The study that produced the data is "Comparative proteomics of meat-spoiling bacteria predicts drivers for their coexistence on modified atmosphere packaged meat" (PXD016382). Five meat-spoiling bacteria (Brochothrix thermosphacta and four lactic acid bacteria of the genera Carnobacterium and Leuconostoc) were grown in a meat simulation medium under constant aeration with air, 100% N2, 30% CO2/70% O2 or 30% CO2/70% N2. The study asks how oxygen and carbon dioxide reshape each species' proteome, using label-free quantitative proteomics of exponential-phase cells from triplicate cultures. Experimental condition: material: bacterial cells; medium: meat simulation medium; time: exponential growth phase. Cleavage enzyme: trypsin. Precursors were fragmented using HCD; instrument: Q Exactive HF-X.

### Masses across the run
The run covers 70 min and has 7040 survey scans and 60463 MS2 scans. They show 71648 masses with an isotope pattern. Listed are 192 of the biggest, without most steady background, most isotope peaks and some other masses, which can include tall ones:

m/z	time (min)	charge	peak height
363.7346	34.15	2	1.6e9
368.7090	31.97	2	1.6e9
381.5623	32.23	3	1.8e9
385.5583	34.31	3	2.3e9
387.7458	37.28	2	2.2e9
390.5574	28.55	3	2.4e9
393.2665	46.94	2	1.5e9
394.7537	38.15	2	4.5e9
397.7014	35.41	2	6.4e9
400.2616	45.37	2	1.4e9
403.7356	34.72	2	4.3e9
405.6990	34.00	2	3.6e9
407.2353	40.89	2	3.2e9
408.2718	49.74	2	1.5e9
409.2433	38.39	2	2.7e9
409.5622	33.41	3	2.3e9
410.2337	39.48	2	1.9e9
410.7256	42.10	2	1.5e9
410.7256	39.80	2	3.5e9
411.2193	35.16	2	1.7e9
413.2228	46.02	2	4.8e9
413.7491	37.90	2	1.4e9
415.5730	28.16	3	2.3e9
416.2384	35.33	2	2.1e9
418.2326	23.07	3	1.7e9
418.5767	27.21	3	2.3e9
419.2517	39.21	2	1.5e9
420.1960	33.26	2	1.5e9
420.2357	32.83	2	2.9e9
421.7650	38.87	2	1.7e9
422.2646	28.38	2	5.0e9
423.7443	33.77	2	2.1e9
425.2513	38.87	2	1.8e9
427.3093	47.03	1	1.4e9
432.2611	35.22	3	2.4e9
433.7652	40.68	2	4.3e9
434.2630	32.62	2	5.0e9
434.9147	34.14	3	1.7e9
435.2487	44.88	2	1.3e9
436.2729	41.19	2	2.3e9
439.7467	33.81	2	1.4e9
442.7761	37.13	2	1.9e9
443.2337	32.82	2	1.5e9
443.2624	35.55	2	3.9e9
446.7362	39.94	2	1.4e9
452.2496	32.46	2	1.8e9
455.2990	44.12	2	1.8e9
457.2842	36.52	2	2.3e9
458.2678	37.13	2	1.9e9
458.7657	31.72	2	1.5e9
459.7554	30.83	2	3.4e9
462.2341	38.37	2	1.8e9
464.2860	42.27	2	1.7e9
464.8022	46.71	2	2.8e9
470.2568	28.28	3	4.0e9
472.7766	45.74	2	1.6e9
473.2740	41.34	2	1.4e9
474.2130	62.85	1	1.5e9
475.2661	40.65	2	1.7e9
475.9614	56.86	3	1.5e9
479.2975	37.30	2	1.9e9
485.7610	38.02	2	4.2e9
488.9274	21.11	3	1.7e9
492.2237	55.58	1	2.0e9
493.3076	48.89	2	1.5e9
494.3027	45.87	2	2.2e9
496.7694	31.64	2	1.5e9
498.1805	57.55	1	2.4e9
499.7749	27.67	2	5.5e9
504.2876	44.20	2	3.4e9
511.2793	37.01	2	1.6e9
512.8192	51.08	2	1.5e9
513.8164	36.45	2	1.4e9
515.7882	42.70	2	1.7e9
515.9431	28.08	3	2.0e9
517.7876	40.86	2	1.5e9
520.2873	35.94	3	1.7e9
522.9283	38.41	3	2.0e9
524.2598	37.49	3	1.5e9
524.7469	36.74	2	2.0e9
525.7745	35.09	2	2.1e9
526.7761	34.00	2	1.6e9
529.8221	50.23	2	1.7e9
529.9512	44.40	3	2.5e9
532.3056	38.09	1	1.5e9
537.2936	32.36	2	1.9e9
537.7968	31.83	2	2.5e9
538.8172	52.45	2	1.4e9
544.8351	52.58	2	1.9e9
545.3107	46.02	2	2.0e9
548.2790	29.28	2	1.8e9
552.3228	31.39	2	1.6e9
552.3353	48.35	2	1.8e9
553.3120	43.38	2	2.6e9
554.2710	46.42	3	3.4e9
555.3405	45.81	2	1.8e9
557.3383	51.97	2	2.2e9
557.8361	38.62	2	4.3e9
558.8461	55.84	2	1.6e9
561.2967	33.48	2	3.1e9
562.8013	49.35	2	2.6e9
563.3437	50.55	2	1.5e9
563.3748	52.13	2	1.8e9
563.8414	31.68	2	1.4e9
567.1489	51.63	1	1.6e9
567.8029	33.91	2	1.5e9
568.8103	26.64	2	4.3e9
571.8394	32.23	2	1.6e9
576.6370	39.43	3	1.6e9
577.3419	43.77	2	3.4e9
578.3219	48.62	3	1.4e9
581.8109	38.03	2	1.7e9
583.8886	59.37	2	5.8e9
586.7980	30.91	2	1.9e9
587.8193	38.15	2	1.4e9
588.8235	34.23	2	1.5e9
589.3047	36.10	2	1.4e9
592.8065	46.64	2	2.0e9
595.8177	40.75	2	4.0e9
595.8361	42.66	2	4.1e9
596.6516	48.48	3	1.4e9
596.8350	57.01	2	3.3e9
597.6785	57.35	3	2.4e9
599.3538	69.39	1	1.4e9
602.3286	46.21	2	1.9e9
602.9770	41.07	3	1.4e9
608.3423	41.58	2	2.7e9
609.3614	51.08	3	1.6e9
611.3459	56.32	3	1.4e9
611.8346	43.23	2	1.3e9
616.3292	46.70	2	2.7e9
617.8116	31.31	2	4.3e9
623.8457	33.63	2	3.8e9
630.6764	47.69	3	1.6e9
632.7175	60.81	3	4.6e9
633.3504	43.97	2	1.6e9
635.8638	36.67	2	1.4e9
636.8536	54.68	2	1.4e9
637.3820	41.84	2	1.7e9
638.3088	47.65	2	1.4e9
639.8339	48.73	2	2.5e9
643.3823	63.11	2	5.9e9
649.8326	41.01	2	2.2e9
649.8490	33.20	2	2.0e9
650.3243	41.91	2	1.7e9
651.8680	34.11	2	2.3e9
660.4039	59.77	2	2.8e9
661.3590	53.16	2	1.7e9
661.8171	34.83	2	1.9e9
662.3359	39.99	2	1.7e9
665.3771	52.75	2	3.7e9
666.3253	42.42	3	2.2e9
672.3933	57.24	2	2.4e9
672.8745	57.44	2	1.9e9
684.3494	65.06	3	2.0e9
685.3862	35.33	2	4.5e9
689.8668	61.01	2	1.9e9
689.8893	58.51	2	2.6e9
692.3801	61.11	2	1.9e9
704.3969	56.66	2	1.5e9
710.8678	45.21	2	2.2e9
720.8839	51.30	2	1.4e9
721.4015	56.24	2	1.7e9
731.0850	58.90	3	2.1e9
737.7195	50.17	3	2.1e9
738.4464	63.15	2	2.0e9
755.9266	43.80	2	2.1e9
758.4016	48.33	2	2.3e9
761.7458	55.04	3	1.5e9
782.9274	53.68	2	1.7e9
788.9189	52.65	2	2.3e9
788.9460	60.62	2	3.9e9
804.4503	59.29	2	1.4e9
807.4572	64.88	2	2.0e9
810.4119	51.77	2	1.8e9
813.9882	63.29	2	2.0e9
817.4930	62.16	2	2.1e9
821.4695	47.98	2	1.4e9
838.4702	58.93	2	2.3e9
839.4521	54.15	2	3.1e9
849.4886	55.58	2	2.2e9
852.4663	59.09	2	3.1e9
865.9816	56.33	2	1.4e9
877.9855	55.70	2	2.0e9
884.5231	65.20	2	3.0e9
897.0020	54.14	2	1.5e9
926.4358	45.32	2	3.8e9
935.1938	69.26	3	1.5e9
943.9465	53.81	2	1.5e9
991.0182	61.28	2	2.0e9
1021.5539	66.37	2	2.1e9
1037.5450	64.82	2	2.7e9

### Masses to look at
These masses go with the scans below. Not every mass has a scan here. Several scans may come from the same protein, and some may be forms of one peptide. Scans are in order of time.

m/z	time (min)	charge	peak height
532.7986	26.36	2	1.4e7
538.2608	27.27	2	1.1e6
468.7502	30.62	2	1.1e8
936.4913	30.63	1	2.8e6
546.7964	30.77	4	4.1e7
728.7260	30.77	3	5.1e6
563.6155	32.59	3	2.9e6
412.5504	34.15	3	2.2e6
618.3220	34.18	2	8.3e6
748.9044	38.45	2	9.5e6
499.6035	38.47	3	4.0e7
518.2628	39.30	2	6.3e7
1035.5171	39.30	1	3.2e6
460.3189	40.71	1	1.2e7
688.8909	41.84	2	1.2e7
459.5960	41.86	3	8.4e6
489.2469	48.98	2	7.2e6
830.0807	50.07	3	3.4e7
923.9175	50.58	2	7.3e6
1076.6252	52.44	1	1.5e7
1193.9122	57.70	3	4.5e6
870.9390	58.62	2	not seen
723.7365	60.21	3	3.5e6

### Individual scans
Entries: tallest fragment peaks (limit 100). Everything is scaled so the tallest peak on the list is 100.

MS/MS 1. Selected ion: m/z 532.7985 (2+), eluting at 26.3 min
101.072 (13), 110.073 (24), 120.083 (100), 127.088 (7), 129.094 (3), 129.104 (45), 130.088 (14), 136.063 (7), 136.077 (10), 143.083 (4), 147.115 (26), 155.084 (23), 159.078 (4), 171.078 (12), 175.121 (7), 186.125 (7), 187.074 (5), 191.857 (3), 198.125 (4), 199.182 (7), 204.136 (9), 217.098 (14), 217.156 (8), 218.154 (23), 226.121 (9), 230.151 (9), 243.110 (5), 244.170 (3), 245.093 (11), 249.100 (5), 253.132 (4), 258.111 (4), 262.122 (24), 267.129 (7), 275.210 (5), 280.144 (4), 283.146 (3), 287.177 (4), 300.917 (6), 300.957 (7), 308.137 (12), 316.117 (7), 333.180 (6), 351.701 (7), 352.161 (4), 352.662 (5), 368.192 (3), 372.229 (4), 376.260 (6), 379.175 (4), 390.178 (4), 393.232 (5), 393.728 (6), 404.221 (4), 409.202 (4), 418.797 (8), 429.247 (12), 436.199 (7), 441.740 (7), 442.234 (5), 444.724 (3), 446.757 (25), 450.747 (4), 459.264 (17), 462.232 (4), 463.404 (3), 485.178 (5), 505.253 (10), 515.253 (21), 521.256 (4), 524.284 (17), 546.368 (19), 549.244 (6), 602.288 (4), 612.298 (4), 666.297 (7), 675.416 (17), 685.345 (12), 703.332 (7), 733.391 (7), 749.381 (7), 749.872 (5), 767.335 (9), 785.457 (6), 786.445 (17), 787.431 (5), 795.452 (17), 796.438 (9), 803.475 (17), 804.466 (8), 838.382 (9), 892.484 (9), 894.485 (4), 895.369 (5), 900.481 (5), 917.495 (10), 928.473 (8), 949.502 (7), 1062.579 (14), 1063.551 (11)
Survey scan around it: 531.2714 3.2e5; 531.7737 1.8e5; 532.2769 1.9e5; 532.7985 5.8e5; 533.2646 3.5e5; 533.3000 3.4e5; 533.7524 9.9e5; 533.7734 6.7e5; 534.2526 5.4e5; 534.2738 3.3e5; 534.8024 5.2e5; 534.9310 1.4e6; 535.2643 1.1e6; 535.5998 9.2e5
Peaks accounted for:
- 147.115: y1+ +K
- 275.210: y2+ +K
- 376.260: y3+ +T
- 546.368: y5+ +GL
- 675.416: y6+ +E
- 803.475: y7+ +Q
- 459.264: y8++ +N
- 262.122: b2+ +FN
- 390.178: b3+ +Q
- 129.104: y1-H2O+
- 130.088: y1-NH3+
- 785.457: y7-H2O+
- 786.445: y7-NH3+
- 393.232: y7-H2O++
- 393.728: y7-NH3++
- 900.481: y8-NH3+
- 450.747: y8-NH3++
- 245.093: b2-NH3+
- 524.284: parent-NH3++
- 101.072: Q immonium
- 120.083: F immonium
Suggested sequence: FNQEGLTKK (confidence 99%)
Protein: DUF1129 domain-containing protein (BTBSAS_60091, A0A1D2JYV6)

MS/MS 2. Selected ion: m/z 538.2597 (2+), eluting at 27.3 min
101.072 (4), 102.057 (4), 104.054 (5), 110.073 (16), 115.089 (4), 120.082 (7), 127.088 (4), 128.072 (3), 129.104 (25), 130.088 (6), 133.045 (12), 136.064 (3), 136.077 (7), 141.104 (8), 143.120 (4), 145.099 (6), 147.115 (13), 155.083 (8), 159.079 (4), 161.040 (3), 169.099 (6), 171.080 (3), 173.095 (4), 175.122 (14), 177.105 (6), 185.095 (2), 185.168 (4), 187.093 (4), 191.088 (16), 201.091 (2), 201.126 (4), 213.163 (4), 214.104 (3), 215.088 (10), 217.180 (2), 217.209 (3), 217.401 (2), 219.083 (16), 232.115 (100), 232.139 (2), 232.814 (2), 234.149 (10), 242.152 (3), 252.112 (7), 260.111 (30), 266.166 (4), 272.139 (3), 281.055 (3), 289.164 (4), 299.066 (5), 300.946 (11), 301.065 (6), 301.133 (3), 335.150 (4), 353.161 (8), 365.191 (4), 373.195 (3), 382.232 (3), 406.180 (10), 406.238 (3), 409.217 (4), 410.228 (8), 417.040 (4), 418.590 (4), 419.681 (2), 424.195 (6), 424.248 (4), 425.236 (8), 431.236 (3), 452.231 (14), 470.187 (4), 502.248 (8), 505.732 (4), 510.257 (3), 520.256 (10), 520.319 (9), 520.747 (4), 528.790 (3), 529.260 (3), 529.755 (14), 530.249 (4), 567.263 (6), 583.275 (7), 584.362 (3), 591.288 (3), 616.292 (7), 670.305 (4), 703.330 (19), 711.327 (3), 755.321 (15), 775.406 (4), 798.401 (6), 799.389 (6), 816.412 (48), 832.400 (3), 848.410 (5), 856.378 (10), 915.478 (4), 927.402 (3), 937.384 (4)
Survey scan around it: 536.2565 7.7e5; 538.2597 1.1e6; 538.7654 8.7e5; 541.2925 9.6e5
Peaks accounted for:
- 147.115: y1+ +K
- 234.149: y2+ +S
- 365.191: y3+ +M
- 502.248: y4+ +H
- 616.292: y5+ +N
- 703.330: y6+ +S
- 816.412: y7+ +L
- 915.478: y8+ +V
- 260.111: b2+ +C[+57.0215]V
- 373.195: b3+ +L
- 711.327: b6+ +SNH
- 129.104: y1-H2O+
- 130.088: y1-NH3+
- 798.401: y7-H2O+
- 799.389: y7-NH3+
- 133.045: a1+
- 232.115: a2+
- 529.260: parent-H2O++
- 529.755: parent-NH3++
- 452.231: int(LSNH)
- 470.187: int(SNHM)
- 104.054: M immonium
- 110.073: H immonium
Suggested sequence: C[+57.0215]VLSNHMSK (confidence 90%)
Protein: Collagenase-like protease (yrrO, A0A1D2LTC6)

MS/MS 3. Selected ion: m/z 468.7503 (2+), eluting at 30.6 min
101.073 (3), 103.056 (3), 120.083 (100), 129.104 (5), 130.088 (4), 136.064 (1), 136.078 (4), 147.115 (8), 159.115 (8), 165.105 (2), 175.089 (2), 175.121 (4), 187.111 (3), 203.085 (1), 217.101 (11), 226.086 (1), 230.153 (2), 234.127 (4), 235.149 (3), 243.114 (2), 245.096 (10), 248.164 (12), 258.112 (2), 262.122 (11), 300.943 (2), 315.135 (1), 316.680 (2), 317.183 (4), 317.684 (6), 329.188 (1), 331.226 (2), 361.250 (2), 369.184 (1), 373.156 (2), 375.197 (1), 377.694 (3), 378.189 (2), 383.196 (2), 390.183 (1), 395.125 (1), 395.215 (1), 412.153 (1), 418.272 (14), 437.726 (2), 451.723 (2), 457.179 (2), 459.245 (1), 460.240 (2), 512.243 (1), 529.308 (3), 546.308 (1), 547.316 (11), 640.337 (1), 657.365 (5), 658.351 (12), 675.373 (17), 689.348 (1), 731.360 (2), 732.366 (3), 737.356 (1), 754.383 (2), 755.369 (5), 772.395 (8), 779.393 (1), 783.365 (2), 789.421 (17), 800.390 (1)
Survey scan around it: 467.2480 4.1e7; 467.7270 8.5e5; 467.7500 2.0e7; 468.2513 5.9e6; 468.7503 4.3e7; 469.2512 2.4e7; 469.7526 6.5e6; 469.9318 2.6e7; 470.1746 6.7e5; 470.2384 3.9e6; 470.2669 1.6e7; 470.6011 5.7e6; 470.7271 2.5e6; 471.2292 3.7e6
Compared with scan 1, this peptide measures about 128.10 Da lighter. The peaks in common include scan 1's b2+, b3+ and y1+. Moved by the same mass, divided by the ion's charge: scan 1's y3+ to 248.164 (y2+ here), y5+ to 418.272 (y4+ here), y6+ to 547.316 (y5+ here), y7+ to 675.373 (y6+ here), y8++ to 395.215 (y7++ here).
Peaks accounted for:
- 147.115: y1+ +K
- 248.164: y2+ +T
- 361.250: y3+ +L
- 418.272: y4+ +G
- 547.316: y5+ +E
- 675.373: y6+ +Q
- 789.421: y7+ +N
- 395.215: y7++
- 262.122: b2+ +FN
- 390.183: b3+ +Q
- 129.104: y1-H2O+
- 130.088: y1-NH3+
- 230.153: y2-H2O+
- 529.308: y5-H2O+
- 657.365: y6-H2O+
- 658.351: y6-NH3+
- 329.188: y6-H2O++
- 772.395: y7-NH3+
- 245.096: b2-NH3+
- 373.156: b3-NH3+
- 234.127: a2+
- 460.240: parent-NH3++
- 243.114: int(NQ)
- 258.112: int(QE)
- 315.135: int(QEG)
- 101.073: Q immonium
- 120.083: F immonium
Suggested sequence: FNQEGLTK (confidence 99%)
Protein: DUF1129 domain-containing protein (BTBSAS_60091, A0A1D2JYV6)

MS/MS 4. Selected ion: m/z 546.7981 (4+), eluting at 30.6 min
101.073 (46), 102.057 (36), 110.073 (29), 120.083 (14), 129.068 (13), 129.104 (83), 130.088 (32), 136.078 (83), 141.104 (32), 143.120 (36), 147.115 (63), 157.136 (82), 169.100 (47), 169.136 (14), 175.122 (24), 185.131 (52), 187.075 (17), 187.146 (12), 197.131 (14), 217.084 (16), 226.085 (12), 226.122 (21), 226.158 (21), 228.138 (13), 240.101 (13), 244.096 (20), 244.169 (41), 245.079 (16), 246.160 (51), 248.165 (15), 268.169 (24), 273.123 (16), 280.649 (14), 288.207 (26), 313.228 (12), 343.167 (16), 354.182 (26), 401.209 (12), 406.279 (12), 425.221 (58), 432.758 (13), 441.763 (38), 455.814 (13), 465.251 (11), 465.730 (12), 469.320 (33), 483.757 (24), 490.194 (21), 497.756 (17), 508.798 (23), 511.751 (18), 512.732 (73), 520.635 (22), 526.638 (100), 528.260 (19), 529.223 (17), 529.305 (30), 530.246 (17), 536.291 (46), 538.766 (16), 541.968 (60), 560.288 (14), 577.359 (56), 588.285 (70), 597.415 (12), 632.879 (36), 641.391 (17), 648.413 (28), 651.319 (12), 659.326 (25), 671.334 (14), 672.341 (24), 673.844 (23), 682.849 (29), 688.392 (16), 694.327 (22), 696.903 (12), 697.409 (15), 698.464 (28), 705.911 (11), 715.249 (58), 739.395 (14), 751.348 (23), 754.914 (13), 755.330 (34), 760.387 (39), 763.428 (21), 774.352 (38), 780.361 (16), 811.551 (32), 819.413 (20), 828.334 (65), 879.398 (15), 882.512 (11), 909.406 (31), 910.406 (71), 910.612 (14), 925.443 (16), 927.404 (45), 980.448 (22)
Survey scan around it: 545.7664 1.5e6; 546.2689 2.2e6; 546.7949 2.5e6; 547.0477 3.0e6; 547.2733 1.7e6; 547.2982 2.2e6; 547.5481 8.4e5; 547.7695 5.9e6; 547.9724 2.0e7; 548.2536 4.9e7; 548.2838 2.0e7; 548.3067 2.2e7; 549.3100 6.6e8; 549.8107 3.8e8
Peaks accounted for:
- 147.115: y1+ +K
- 244.169: y2+ +P
- 469.320: y4+ +PK
- 597.415: y5+ +K
- 698.464: y6+ +T
- 811.551: y7+ +I
- 406.279: y7++
- 455.814: y8++ +V
- 577.359: y10++ +NE
- 641.391: y11++ +Q
- 705.911: y12++ +E
- 763.428: y13++ +D
- 169.100: b2+ +AP
- 425.221: b4+ +QQ
- 588.285: b5+ +Y
- 659.326: b6+ +A
- 774.352: b7+ +D
- 129.104: y1-H2O+
- 130.088: y1-NH3+
- 226.158: y2-H2O+
- 632.879: y11-NH3++
- 696.903: y12-H2O++
- 754.914: y13-NH3++
- 141.104: a2+
- 560.288: a5+
- 343.167: int(NEV)
- 354.182: int(PQQ)
- 101.073: Q immonium
- 102.057: E immonium
- 136.078: Y immonium
- 697.409: y12-H2O++ 13C
Suggested sequence: APQQYADEQNEVITKPKPK (confidence 99%)
Protein: DUF1129 domain-containing protein (BTBSAS_60091, A0A1D2JYV6)

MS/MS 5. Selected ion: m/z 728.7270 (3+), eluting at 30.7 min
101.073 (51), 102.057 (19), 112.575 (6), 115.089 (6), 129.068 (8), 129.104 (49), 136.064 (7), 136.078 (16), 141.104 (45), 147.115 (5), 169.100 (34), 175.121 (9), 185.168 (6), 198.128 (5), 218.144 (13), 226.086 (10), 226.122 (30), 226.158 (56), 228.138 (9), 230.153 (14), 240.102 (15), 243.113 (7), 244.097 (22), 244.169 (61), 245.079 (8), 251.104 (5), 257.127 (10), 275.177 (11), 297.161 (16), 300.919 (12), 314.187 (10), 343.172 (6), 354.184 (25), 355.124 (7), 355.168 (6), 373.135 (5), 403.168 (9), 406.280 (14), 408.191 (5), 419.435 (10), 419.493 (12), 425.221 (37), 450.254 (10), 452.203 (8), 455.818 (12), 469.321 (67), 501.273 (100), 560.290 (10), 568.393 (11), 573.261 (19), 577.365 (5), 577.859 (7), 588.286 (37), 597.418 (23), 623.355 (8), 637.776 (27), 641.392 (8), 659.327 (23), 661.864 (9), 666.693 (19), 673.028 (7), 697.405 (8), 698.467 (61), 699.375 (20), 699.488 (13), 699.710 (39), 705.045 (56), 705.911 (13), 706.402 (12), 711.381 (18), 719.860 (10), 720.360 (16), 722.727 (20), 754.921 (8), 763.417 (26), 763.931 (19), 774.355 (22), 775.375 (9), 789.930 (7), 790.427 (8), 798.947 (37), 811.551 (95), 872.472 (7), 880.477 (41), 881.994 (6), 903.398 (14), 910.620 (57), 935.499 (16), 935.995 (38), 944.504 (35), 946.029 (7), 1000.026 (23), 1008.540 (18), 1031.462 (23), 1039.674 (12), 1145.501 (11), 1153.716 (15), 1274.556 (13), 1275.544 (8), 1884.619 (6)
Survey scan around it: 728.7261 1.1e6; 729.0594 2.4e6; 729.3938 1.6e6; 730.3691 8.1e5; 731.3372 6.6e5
The same neutral mass as scan 4, at another charge and at about the same time. The peaks in common include scan 4's y5+, y6+, y7+, y7++, y8++, y10++, y11++ and y12++.
Peaks accounted for:
- 147.115: y1+ +K
- 244.169: y2+ +P
- 469.321: y4+ +PK
- 597.418: y5+ +K
- 698.467: y6+ +T
- 811.551: y7+ +I
- 406.280: y7++
- 910.620: y8+ +V
- 455.818: y8++
- 1039.674: y9+ +E
- 1153.716: y10+ +N
- 577.365: y10++
- 641.392: y11++ +Q
- 705.911: y12++ +E
- 798.947: y14++ +AD
- 880.477: y15++ +Y
- 944.504: y16++ +Q
- 1008.540: y17++ +Q
- 705.045: y18+++ +P
- 169.100: b2+ +AP
- 297.161: b3+ +Q
- 425.221: b4+ +Q
- 588.286: b5+ +Y
- 659.327: b6+ +A
- 774.355: b7+ +D
- 903.398: b8+ +E
- 1031.462: b9+ +Q
- 1145.501: b10+ +N
- 1274.556: b11+ +E
- 129.104: y1-H2O+
- 226.158: y2-H2O+
- 697.405: y12-NH3++
- 754.921: y13-NH3++
- 790.427: y14-NH3++
- 935.499: y16-H2O++
- 935.995: y16-NH3++
- 1000.026: y17-NH3++
- 408.191: b4-NH3+
- 141.104: a2+
- 560.290: a5+
- 722.727: parent-H2O+++
- 198.128: int(PQ-CO)
- 226.086: int(NE-H2O)
- 226.122: int(PQ)
- 230.153: int(TK)
- 243.113: int(QN)
- 244.097: int(NE)
- 245.079: int(DE)
- 257.127: int(QQ)
- 354.184: int(PQQ)
- 101.073: Q immonium
- 102.057: E immonium
- 136.078: Y immonium
Suggested sequence: APQQYADEQNEVITKPKPK (confidence 98%)
Protein: DUF1129 domain-containing protein (BTBSAS_60091, A0A1D2JYV6)

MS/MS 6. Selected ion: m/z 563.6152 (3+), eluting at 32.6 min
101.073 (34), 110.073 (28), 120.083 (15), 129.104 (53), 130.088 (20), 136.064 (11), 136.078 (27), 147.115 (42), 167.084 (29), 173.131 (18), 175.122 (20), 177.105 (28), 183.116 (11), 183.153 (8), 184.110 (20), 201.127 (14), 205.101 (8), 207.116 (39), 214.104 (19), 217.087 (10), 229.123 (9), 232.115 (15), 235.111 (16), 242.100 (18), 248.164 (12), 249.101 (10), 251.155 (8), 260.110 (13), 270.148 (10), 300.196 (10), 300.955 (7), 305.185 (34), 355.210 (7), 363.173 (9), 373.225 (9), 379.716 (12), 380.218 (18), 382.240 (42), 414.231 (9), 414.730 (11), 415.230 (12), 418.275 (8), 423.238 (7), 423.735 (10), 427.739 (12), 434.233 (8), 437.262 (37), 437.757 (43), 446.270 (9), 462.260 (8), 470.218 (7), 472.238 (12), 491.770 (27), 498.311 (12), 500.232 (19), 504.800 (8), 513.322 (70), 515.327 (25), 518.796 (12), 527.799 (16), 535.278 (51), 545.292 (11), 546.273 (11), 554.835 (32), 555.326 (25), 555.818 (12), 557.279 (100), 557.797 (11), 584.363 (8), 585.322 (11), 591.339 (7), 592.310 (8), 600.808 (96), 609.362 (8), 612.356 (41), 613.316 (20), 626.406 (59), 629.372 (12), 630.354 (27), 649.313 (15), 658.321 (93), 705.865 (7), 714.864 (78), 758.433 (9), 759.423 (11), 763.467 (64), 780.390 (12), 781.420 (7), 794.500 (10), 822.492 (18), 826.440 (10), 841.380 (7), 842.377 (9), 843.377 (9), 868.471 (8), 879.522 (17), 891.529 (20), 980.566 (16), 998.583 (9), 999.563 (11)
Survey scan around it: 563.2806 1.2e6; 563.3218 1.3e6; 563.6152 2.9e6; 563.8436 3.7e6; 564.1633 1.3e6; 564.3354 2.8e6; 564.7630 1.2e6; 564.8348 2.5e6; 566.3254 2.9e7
Peaks accounted for:
- 175.122: y1+ +R
- 759.423: y6+
- 380.218: y6++
- 423.735: y7++ +S
- 658.321: y11++
- 714.864: y12++ +L
- 260.110: b2+ +C[+57.0215]V
- 842.377: b7+
- 613.316: y5-H2O+
- 414.730: y7-H2O++
- 415.230: y7-NH3++
- 649.313: y11-H2O++
- 705.865: y12-H2O++
- 242.100: b2-H2O+
- 232.115: a2+
- 557.279: parent-H2O+++
- 300.196: int(VLS)
- 110.073: H immonium
- 843.377: b7+ 13C
Suggested sequence: C[+57.0215]VLSNHMSKRDANR via the M+1 peak (confidence 35%)
Protein: Collagenase-like protease (yrrO, A0A1D2LTC6), if the peptide is right

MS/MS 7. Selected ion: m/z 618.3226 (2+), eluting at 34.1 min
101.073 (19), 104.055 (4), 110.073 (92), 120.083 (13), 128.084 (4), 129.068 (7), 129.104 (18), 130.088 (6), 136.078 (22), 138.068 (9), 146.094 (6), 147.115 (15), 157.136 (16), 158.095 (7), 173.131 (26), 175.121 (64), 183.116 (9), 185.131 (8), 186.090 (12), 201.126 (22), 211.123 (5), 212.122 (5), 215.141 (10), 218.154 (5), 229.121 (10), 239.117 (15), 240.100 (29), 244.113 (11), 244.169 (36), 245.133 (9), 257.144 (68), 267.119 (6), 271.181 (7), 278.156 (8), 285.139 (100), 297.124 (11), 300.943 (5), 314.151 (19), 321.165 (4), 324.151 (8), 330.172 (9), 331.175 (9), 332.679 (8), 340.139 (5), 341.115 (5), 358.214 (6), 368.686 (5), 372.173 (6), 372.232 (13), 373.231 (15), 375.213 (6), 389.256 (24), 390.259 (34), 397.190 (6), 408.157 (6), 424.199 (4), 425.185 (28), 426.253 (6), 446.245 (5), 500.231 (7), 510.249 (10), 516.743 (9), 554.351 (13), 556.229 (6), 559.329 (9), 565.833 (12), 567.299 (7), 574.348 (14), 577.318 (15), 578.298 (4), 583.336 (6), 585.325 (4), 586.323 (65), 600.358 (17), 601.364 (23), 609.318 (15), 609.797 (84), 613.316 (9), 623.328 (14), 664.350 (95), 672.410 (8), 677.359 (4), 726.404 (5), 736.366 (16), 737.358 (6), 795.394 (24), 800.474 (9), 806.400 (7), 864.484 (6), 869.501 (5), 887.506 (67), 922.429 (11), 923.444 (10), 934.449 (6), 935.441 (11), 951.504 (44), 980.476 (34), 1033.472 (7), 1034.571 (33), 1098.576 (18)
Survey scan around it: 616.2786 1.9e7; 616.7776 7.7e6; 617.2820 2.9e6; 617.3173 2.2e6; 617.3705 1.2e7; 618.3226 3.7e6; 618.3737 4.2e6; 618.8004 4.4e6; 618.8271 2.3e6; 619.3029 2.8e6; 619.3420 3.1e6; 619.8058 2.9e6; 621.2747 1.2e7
Peaks accounted for:
- 175.121: y1+ +R
- 623.328: y5+
- 951.504: y8+ +SQI
- 1098.576: y9+ +F
- 285.139: b2+ +HF
- 372.173: b3+ +S
- 500.231: b4+ +Q
- 613.316: b5+ +I
- 726.404: b6+ +I
- 158.095: y1-NH3+
- 446.245: y4-CH4SO+
- 559.329: y5-CH4SO+
- 672.410: y6-CH4SO+
- 800.474: y7-CH4SO+
- 887.506: y8-CH4SO+
- 1034.571: y9-CH4SO+
- 257.144: a2+
- 585.325: a5+
- 586.323: parent-CH4SO++
- 609.318: parent-H2O++
- 101.073: Q immonium
- 104.055: M immonium
- 110.073: H immonium
- 120.083: F immonium
Suggested sequence: HFSQIITSM[+15.9949]R (confidence 99%)
Protein: Collagenase-like protease (yrrO, A0A1D2LTC6)
Further peaks fit a co-eluting peptide: QQGQMPGSTFR (2+, m/z 618.80): b3+ 314.151, y5+ 567.299, y6+ 664.350, y7+ 795.394, y9+ 980.476

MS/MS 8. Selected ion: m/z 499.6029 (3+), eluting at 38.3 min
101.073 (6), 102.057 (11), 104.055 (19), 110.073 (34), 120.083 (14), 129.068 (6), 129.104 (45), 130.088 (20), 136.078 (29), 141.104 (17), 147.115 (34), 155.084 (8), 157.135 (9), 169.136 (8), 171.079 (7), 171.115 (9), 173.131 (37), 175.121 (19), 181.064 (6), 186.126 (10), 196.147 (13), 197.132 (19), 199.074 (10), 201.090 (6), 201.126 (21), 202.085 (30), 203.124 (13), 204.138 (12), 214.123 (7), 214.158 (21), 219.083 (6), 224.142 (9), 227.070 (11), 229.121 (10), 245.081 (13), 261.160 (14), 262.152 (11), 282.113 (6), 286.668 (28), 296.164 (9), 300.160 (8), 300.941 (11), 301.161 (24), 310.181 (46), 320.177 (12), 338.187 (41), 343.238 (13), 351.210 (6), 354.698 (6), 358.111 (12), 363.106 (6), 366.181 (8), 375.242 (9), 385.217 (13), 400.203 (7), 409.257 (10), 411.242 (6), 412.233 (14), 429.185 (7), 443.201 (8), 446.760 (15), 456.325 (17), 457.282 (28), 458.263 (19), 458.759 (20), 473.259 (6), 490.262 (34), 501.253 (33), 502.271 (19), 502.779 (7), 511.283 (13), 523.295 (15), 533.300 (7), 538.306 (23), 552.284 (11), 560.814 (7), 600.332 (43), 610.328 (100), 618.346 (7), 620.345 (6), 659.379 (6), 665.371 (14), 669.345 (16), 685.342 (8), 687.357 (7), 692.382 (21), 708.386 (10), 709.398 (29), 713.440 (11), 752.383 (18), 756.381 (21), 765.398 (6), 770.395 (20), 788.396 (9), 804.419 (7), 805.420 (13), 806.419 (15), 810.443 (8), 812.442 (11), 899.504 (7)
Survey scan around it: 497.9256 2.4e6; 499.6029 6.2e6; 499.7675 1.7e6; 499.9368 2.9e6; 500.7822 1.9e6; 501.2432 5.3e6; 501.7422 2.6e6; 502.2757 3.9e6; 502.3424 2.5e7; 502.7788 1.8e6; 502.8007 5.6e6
Peaks accounted for:
- 147.115: y1+ +K
- 310.181: y2+ +Y
- 523.295: y4+ +NV
- 262.152: y4++
- 610.328: y5+ +S
- 709.398: y6+ +V
- 810.443: y7+ +T
- 201.126: b2+ +SI
- 338.187: b3+ +H
- 501.253: b4+ +Y
- 687.357: b6+ +VS
- 129.104: y1-H2O+
- 130.088: y1-NH3+
- 490.262: y9-NH3++
- 320.177: b3-H2O+
- 669.345: b6-H2O+
- 770.395: b7-H2O+
- 173.131: a2+
- 473.259: a4+
- 400.203: int(HYV)
- 110.073: H immonium
- 136.078: Y immonium
Suggested sequence: SIHYVSTVSNVYK (confidence 99%)
Protein: Collagenase-like protease (yrrO, A0A1D2LTC6)

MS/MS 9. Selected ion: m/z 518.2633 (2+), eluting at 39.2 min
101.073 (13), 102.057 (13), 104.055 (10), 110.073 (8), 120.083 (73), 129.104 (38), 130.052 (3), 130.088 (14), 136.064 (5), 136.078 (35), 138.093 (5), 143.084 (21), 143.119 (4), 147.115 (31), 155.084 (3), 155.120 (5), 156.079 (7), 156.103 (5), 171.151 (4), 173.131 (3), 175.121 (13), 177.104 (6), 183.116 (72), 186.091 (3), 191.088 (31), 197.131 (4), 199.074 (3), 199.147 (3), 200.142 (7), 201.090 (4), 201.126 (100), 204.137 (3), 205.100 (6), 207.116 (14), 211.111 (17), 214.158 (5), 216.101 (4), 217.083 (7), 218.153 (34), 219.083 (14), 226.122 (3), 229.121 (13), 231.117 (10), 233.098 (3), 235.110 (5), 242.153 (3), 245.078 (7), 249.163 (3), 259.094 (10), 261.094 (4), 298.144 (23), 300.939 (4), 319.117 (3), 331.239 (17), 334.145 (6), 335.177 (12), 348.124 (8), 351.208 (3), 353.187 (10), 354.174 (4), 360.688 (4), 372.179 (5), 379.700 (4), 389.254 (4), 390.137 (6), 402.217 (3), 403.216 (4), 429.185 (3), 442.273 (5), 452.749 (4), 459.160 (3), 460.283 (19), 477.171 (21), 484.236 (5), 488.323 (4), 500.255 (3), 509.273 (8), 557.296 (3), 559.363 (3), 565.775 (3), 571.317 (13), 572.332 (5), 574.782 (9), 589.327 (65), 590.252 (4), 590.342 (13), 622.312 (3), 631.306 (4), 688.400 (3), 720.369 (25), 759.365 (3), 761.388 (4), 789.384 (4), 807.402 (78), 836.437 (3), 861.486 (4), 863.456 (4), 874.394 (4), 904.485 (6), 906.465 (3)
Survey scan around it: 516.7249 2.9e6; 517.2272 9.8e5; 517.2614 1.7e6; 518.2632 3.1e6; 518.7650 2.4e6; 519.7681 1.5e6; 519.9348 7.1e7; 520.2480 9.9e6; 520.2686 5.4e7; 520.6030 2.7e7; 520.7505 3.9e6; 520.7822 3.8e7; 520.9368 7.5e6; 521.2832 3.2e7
Peaks accounted for:
- 147.115: y1+ +K
- 218.153: y2+ +A
- 331.239: y3+ +I
- 460.283: y4+ +E
- 589.327: y5+ +E
- 720.369: y6+ +M
- 360.688: y6++
- 807.402: y7+ +S
- 906.465: y8+ +V
- 229.121: b2+ +EV
- 129.104: y1-H2O+
- 130.088: y1-NH3+
- 200.142: y2-H2O+
- 442.273: y4-H2O+
- 571.317: y5-H2O+
- 789.384: y7-H2O+
- 211.111: b2-H2O+
- 298.144: b3-H2O+
- 429.185: b4-H2O+
- 102.057: a1+
- 201.126: a2+
- 191.088: int(SM-CO)
- 219.083: int(SM)
- 233.098: int(ME-CO)
- 259.094: int(EE)
- 261.094: int(ME)
- 348.124: int(SME)
- 372.179: int(EEI)
- 390.137: int(MEE)
- 477.171: int(SMEE)
- 104.055: M immonium
Suggested sequence: EVSMEEIAK (confidence 99%)
Protein: Collagenase-like protease (yrrO, A0A1D2LTC6)

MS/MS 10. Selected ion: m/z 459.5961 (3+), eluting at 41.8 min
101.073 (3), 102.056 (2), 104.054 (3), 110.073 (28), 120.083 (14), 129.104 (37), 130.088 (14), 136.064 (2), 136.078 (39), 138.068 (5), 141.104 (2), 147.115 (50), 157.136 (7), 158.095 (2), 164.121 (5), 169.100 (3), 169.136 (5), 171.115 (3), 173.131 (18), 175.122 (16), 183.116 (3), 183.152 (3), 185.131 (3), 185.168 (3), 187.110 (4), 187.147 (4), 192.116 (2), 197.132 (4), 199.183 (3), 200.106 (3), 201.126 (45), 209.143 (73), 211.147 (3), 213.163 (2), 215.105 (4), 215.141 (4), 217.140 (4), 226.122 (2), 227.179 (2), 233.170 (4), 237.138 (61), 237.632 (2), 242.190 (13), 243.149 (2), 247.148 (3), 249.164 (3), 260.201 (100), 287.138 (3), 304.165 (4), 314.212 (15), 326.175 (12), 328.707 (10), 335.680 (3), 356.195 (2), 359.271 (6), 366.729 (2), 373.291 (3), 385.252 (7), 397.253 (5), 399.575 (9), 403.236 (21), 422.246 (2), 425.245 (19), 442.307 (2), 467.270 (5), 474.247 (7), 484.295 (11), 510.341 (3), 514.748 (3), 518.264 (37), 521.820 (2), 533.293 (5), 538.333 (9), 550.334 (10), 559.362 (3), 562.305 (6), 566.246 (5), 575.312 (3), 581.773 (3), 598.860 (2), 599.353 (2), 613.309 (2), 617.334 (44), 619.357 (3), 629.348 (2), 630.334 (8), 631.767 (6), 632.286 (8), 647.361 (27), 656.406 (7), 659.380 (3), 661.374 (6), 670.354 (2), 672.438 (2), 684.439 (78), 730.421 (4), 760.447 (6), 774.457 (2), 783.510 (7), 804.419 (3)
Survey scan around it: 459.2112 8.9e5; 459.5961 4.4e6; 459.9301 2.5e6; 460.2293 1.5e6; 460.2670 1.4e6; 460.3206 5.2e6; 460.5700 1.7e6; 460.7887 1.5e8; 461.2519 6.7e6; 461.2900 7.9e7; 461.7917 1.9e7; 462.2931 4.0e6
Peaks accounted for:
- 175.122: y1+ +R
- 304.165: y2+ +E
- 403.236: y3+ +V
- 518.264: y4+ +D
- 617.334: y5+ +V
- 730.421: y6+ +I
- 243.149: b2+ +KN
- 484.295: b4+ +LQ
- 647.361: b5+ +Y
- 760.447: b6+ +I
- 158.095: y1-NH3+
- 287.138: y2-NH3+
- 226.122: b2-NH3+
- 467.270: b4-NH3+
- 629.348: b5-H2O+
- 630.334: b5-NH3+
- 356.195: int(NLQ)
- 101.073: Q immonium
- 102.056: E immonium
- 136.078: Y immonium
Suggested sequence: KNLQYIVDVER (confidence 99%)
Protein: DUF1129 domain-containing protein (BTBSAS_60091, A0A1D2JYV6)

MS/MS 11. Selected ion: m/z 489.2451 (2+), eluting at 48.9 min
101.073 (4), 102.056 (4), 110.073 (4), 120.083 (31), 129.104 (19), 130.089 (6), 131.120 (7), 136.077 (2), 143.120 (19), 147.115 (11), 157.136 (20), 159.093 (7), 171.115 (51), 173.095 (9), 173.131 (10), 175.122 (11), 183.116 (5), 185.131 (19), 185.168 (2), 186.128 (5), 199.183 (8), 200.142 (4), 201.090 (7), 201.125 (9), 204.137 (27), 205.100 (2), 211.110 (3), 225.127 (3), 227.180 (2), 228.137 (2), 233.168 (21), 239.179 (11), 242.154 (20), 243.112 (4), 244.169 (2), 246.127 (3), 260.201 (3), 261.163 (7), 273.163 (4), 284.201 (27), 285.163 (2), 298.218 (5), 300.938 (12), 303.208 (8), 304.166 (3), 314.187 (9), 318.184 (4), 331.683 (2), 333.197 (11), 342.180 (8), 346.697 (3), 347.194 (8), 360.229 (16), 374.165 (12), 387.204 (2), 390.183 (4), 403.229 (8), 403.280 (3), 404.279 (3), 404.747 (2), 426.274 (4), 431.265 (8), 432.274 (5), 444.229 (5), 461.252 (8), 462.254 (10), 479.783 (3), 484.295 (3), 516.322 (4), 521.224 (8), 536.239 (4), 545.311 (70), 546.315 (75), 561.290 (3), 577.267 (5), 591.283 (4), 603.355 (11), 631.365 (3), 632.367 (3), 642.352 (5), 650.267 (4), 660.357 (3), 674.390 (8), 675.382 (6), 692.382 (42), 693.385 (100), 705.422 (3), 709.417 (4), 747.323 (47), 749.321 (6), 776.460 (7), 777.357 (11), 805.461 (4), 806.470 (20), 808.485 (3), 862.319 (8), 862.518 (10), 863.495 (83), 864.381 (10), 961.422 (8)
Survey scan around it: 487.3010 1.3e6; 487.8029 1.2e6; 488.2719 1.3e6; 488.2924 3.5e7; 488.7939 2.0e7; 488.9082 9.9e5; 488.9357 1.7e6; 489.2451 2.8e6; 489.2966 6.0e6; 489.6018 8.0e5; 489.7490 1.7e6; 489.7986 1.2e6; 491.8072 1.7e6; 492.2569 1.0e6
Peaks accounted for:
- 147.115: y1+ +K
- 333.197: y2+ +W
- 591.283: y4+ +EE
- 777.357: y5+ +W
- 864.381: y6+ +S
- 201.125: b2+ +IS
- 387.204: b3+ +W
- 129.104: y1-H2O+
- 130.089: y1-NH3+
- 444.229: y3-H2O+
- 183.116: b2-H2O+
- 173.131: a2+
- 102.056: E immonium
- 159.093: W immonium
Suggested sequence: ISWEEWK (confidence 90%)
Protein: Shikimate kinase (aroK, A0A1D2KQ33)
Further peaks fit a co-eluting peptide: AKFDDITASLVER (3+, m/z 488.94): y1+ 175.122, b2+ 200.142, y2+ 304.166, y4+ 516.322, b5+ 577.267, y5+ 603.355, y6+ 674.390

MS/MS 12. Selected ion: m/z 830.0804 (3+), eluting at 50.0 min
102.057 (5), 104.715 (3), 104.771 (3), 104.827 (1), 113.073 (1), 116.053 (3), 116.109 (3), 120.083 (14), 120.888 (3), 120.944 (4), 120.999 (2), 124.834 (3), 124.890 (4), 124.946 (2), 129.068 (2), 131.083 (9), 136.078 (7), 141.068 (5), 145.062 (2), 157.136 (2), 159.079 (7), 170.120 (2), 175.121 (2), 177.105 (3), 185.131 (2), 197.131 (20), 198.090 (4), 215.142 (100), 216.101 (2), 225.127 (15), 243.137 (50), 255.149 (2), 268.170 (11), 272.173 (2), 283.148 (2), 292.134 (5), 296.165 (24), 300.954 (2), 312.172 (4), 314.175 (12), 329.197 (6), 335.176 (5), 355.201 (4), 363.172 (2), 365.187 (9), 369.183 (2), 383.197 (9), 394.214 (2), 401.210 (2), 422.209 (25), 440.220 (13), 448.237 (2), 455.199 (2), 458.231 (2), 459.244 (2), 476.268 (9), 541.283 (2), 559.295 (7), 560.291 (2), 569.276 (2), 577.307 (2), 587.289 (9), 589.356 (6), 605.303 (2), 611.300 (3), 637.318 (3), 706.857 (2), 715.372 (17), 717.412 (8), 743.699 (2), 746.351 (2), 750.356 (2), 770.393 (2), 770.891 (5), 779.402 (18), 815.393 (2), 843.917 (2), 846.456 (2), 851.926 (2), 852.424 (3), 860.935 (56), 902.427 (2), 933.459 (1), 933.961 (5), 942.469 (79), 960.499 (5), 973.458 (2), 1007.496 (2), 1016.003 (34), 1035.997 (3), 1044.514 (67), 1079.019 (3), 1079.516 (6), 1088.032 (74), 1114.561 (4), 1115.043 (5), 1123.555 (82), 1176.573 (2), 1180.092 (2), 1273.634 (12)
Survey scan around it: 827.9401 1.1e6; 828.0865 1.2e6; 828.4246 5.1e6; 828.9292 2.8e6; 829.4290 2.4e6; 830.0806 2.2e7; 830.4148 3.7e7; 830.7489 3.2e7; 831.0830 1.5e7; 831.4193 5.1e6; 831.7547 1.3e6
Peaks accounted for:
- 175.121: y1+ +R
- 272.173: y2+ +P
- 329.197: y3+ +G
- 476.268: y4+ +F
- 589.356: y5+ +L
- 717.412: y6+ +Q
- 846.456: y7+ +E
- 960.499: y8+ +N
- 1176.573: y10+ +SE
- 1273.634: y11+ +P
- 637.318: y11++
- 715.372: y12++ +R
- 779.402: y13++ +Q
- 860.935: y14++ +Y
- 942.469: y15++ +Y
- 1016.003: y16++ +F
- 1044.514: y17++ +G
- 1088.032: y18++ +S
- 1123.555: y19++ +A
- 1180.092: y20++ +L
- 243.137: b2+ +EL
- 314.175: b3+ +A
- 401.210: b4+ +S
- 458.231: b5+ +G
- 605.303: b6+ +F
- 255.149: y2-NH3+
- 312.172: y3-NH3+
- 459.244: y4-NH3+
- 706.857: y12-NH3++
- 770.393: y13-H2O++
- 770.891: y13-NH3++
- 851.926: y14-H2O++
- 852.424: y14-NH3++
- 933.459: y15-H2O++
- 933.961: y15-NH3++
- 1007.496: y16-NH3++
- 1035.997: y17-NH3++
- 1079.019: y18-H2O++
- 1079.516: y18-NH3++
- 1115.043: y19-NH3++
- 225.127: b2-H2O+
- 296.165: b3-H2O+
- 383.197: b4-H2O+
- 440.220: b5-H2O+
- 587.289: b6-H2O+
- 750.356: b7-H2O+
- 102.057: a1+
- 215.142: a2+
- 577.307: a6+
- 131.083: int(AS-CO)
- 141.068: int(AS-H2O)
- 145.062: int(SG)
- 157.136: int(LA-CO)
- 159.079: int(AS)
- 185.131: int(LA)
- 198.090: int(ASG-H2O)
- 216.101: int(ASG)
- 292.134: int(YQ)
- 363.172: int(ASGF)
- 448.237: int(YQR)
- 455.199: int(YYQ)
- 611.300: int(YYQR)
- 120.083: F immonium
- 136.078: Y immonium
Suggested sequence: ELASGFYYQRPSENEQLFGPR (confidence 99%)
Protein: Collagenase-like protease (yrrO, A0A1D2LTC6)

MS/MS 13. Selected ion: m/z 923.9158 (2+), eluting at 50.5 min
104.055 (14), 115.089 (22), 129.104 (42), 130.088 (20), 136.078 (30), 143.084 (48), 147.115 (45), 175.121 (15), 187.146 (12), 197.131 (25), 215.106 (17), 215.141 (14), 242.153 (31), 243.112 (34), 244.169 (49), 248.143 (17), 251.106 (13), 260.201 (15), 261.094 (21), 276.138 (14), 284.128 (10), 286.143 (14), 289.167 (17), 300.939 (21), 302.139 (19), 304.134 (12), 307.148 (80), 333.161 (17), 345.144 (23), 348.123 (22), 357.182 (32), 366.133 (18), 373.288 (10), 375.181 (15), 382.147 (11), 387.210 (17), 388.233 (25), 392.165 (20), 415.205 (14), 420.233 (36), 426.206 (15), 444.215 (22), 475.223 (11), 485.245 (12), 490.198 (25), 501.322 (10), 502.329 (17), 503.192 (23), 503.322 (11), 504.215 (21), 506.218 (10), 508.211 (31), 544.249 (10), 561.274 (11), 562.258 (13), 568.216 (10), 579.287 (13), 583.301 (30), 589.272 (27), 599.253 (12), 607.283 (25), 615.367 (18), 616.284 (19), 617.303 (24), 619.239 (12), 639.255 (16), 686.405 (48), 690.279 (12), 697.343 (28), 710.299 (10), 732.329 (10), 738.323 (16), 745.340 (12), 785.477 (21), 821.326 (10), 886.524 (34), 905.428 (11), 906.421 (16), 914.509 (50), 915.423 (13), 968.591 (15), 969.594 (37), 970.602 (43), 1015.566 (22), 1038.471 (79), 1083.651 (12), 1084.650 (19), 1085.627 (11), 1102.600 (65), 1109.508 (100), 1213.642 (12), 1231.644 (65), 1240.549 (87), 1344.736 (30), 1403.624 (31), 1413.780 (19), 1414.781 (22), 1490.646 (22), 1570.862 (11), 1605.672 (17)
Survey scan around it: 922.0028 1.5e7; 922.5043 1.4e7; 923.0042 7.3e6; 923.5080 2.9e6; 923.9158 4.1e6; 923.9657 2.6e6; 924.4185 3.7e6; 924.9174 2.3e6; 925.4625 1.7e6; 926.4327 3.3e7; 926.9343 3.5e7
Peaks accounted for:
- 147.115: y1+ +K
- 307.148: y2+ +C[+57.0215]
- 420.233: y3+ +I
- 583.301: y4+ +Y
- 697.343: y5+ +N
- 1038.471: y8+ +DPE
- 1109.508: y9+ +A
- 1240.549: y10+ +M
- 1403.624: y11+ +Y
- 1490.646: y12+ +S
- 1605.672: y13+ +D
- 143.084: b2+ +AA
- 242.153: b3+ +V
- 357.182: b4+ +D
- 444.215: b5+ +S
- 607.283: b6+ +Y
- 738.323: b7+ +M
- 129.104: y1-H2O+
- 130.088: y1-NH3+
- 905.428: y7-H2O+
- 906.421: y7-NH3+
- 426.206: b5-H2O+
- 589.272: b6-H2O+
- 115.089: a2+
- 579.287: a6+
- 284.128: int(ADP)
- 286.143: int(AVD)
- 302.139: int(VDS)
- 348.123: int(DSY-H2O)
- 366.133: int(DSY)
- 382.147: int(SYM)
- 504.215: int(PENY)
- 617.303: int(PENYI)
- 104.055: M immonium
- 136.078: Y immonium
Suggested sequence: AAVDSYMADPENYIC[+57.0215]K (confidence 99%)
Protein: Collagenase-like protease (yrrO, A0A1D2LTC6)

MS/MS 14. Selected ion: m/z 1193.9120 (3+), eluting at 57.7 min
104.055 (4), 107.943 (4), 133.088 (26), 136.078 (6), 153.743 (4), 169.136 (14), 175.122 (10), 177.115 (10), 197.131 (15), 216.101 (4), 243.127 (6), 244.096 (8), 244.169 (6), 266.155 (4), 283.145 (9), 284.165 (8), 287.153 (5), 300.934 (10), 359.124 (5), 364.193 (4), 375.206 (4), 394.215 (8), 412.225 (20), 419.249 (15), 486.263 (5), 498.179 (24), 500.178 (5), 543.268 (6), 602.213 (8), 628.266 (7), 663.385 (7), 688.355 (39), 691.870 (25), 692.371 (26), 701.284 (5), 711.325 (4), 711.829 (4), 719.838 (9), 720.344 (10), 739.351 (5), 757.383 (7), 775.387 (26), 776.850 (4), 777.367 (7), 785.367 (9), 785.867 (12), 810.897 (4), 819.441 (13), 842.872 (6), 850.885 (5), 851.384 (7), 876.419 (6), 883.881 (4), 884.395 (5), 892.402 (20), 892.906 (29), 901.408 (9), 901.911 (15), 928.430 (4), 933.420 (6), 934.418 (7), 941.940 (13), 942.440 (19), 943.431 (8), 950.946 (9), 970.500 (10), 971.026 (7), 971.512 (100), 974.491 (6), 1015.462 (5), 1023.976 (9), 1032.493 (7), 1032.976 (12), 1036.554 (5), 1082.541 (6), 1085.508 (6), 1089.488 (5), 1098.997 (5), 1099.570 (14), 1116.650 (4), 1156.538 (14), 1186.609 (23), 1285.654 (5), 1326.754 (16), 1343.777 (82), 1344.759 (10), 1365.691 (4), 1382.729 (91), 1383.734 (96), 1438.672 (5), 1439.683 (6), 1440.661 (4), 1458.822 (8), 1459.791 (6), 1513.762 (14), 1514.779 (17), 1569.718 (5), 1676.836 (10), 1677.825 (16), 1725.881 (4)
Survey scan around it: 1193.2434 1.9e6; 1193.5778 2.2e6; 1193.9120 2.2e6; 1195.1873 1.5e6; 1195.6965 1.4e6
Peaks accounted for:
- 175.122: y1+ +R
- 419.249: y3+ +MI
- 688.355: y6+ +PGD
- 775.387: y7+ +S
- 971.512: y9+ +PV
- 486.263: y9++
- 1099.570: y10+ +Q
- 1186.609: y11+ +S
- 1382.729: y13+ +PV
- 691.870: y13++
- 1513.762: y14+ +M
- 757.383: y14++
- 1676.836: y15+ +Y
- 244.096: b2+ +NE
- 359.124: b3+ +D
- 602.213: b5+ +NE
- 701.284: b6+ +V
- 1085.508: b9+ +IDR
- 1156.538: b10+ +A
- 1438.672: b13+ +PNA
- 719.838: b13++
- 1569.718: b14+ +M
- 785.367: b14++
- 850.885: b15++ +M
- 901.408: b16++ +T
- 950.946: b17++ +V
- 1082.541: y10-NH3+
- 1365.691: y13-NH3+
- 711.325: b13-NH3++
- 776.850: b14-NH3++
- 892.402: b16-H2O++
- 941.940: b17-H2O++
- 942.440: b17-NH3++
- 1089.488: b19-NH3++
- 216.101: a2+
- 169.136: int(PV-CO)
- 197.131: int(PV)
- 266.155: int(PVS-H2O)
- 283.145: int(APN)
- 284.165: int(PVS)
- 364.193: int(TVY)
- 412.225: int(PVSQ)
- 104.055: M immonium
- 136.078: Y immonium
- 692.371: y13++ 13C
- 711.829: b13-NH3++ 13C
- 720.344: b13++ 13C
- 785.867: b14++ 13C
- 851.384: b15++ 13C
- 892.906: b16-H2O++ 13C
- 901.911: b16++ 13C
- 1383.734: y13+ 13C
- 1439.683: b13+ 13C
- 1677.825: y15+ 13C
Suggested sequence: NEDNEVIDRAPNAMMTVYMPVSQPVSPGDMIR via the M+3 peak (confidence 99%)
Protein: Collagenase-like protease (yrrO, A0A1D2LTC6)

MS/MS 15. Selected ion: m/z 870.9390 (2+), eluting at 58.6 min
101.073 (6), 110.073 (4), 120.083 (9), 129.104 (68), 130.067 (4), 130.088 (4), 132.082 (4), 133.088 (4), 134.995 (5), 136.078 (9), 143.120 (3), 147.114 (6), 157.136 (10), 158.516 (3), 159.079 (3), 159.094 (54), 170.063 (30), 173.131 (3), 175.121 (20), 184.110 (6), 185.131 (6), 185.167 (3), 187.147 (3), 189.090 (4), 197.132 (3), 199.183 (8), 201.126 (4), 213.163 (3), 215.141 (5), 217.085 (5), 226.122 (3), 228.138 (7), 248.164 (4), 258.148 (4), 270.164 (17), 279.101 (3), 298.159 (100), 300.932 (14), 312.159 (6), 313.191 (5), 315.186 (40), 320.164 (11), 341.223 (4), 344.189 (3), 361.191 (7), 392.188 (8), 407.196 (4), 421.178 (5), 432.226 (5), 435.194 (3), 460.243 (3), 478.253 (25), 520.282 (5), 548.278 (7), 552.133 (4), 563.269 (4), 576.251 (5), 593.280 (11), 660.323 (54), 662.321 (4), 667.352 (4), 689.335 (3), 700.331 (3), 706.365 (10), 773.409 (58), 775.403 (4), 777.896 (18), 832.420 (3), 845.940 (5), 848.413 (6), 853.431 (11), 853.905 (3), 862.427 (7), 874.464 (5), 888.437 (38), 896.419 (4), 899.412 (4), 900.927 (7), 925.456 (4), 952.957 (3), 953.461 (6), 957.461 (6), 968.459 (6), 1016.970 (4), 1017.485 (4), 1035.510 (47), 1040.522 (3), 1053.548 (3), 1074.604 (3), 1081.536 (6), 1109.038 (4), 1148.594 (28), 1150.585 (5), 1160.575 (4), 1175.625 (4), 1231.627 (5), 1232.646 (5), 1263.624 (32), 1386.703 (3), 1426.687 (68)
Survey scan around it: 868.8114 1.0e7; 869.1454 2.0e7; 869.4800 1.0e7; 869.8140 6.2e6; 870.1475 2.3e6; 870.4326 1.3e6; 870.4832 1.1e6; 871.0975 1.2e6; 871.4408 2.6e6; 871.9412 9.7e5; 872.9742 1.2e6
Peaks accounted for:
- 175.121: y1+ +R
- 361.191: y3+ +GE
- 432.226: y4+ +A
- 563.269: y5+ +M
- 660.323: y6+ +P
- 773.409: y7+ +L
- 888.437: y8+ +D
- 1035.510: y9+ +F
- 1148.594: y10+ +L
- 1263.624: y11+ +D
- 1426.687: y12+ +Y
- 777.896: y13++ +K
- 315.186: b2+ +WK
- 478.253: b3+ +Y
- 593.280: b4+ +D
- 706.365: b5+ +L
- 853.431: b6+ +F
- 968.459: b7+ +D
- 298.159: b2-NH3+
- 460.243: b3-H2O+
- 576.251: b4-NH3+
- 689.335: b5-NH3+
- 862.427: parent-NH3++
- 279.101: int(YD)
- 392.188: int(YDL)
- 407.196: int(KYD)
- 520.282: int(KYDL)
- 120.083: F immonium
- 136.078: Y immonium
- 159.094: W immonium
Suggested sequence: WKYDLFDLPMAGER (confidence 99%)
Protein: Collagenase-like protease (yrrO, A0A1D2LTC6)

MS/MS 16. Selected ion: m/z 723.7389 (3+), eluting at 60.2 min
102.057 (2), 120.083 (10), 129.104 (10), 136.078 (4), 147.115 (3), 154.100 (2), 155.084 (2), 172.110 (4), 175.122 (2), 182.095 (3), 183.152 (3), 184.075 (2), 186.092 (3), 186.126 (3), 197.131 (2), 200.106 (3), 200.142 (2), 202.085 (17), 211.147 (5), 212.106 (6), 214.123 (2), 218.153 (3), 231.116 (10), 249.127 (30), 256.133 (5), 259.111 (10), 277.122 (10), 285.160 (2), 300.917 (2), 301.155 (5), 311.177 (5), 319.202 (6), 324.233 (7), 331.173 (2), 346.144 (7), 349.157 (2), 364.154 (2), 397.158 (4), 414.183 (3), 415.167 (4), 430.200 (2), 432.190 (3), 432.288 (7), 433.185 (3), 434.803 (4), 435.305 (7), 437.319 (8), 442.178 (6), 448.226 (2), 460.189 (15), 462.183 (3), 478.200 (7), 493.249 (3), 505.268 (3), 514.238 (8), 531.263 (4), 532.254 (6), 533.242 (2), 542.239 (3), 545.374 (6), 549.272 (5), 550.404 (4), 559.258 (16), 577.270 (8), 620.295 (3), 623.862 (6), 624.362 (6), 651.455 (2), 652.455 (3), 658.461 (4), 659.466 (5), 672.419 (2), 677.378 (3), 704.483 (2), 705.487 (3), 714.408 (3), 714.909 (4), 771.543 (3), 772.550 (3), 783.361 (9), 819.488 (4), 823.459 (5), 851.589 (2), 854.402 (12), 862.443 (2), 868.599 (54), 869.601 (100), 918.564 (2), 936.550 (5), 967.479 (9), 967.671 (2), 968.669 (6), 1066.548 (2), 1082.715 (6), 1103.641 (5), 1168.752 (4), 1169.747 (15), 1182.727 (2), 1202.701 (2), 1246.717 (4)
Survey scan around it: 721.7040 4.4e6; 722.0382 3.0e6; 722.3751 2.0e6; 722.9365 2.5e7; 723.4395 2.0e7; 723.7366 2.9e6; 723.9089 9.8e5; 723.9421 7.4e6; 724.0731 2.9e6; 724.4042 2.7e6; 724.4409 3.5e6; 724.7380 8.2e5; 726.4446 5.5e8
Peaks accounted for:
- 147.115: y1+ +K
- 505.268: y4+ +EQT
- 620.295: y5+ +D
- 783.361: y6+ +Y
- 854.402: y7+ +A
- 967.479: y8+ +L
- 1066.548: y9+ +V
- 672.419: b6+
- 819.488: b7+ +F
- 918.564: b8+ +V
- 1103.641: b10+ +GQ
- 1202.701: b11+ +V
- 129.104: y1-H2O+
- 211.147: b4-NH3++
- 102.057: E immonium
- 120.083: F immonium
- 136.078: Y immonium
Suggested sequence: KIPVYAFVGQVLAYDEQTK (confidence 90%)
Protein: Collagenase-like protease (yrrO, A0A1D2LTC6)
Further peaks fit a co-eluting peptide: EFSNVPIIILTAK (2+, m/z 722.94): y2+ 218.153, b2+ 277.122, y3+ 319.202, b3+ 364.154, y4+ 432.288, b4+ 478.200, y5+ 545.374, b5+ 577.270, y6+ 658.461, y7+ 771.543, y8+ 868.599, y9+ 967.671, y11+ 1168.752

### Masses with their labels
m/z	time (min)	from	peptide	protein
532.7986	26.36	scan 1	FNQEGLTKK	DUF1129 domain-containing protein (A0A1D2JYV6)
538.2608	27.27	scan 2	C[+57.0215]VLSNHMSK	yrrO
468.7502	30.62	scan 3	FNQEGLTK	DUF1129 domain-containing protein (A0A1D2JYV6)
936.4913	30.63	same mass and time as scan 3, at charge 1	FNQEGLTK	DUF1129 domain-containing protein (A0A1D2JYV6)
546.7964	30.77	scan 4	APQQYADEQNEVITKPKPK	DUF1129 domain-containing protein (A0A1D2JYV6)
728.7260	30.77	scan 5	APQQYADEQNEVITKPKPK	DUF1129 domain-containing protein (A0A1D2JYV6)
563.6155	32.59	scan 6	C[+57.0215]VLSNHMSKRDANR via the M+1 peak (only a guess)	yrrO, if the peptide is right
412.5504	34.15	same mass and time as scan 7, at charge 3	HFSQIITSM[+15.9949]R	yrrO
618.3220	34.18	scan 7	HFSQIITSM[+15.9949]R	yrrO
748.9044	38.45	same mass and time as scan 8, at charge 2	SIHYVSTVSNVYK	yrrO
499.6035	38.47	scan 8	SIHYVSTVSNVYK	yrrO
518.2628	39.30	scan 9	EVSMEEIAK	yrrO
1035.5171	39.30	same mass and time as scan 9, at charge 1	EVSMEEIAK	yrrO
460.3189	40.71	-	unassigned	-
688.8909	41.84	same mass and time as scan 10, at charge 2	KNLQYIVDVER	DUF1129 domain-containing protein (A0A1D2JYV6)
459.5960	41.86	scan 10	KNLQYIVDVER	DUF1129 domain-containing protein (A0A1D2JYV6)
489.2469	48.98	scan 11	ISWEEWK	aroK
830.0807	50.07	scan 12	ELASGFYYQRPSENEQLFGPR	yrrO
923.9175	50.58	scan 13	AAVDSYMADPENYIC[+57.0215]K	yrrO
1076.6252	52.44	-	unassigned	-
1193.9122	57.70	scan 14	NEDNEVIDRAPNAMMTVYMPVSQPVSPGDMIR via the M+3 peak	yrrO
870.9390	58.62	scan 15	WKYDLFDLPMAGER	yrrO
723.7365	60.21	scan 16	KIPVYAFVGQVLAYDEQTK	yrrO

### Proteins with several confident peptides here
- Scans 1, 3, 4, 5 and 10: 4 peptides of DUF1129 domain-containing protein (BTBSAS_60091, A0A1D2JYV6). These scans cover residues 7-25 and 66-84 of its 221 residues.
- Scans 2, 7, 8, 9, 12, 13, 14, 15 and 16: 9 peptides of Collagenase-like protease (yrrO, A0A1D2LTC6). These scans cover residues 147-155, 180-188, 202-215, 260-288, 302-322, 324-342 and 367-408 of its 411 residues. Scan 6 may belong here too.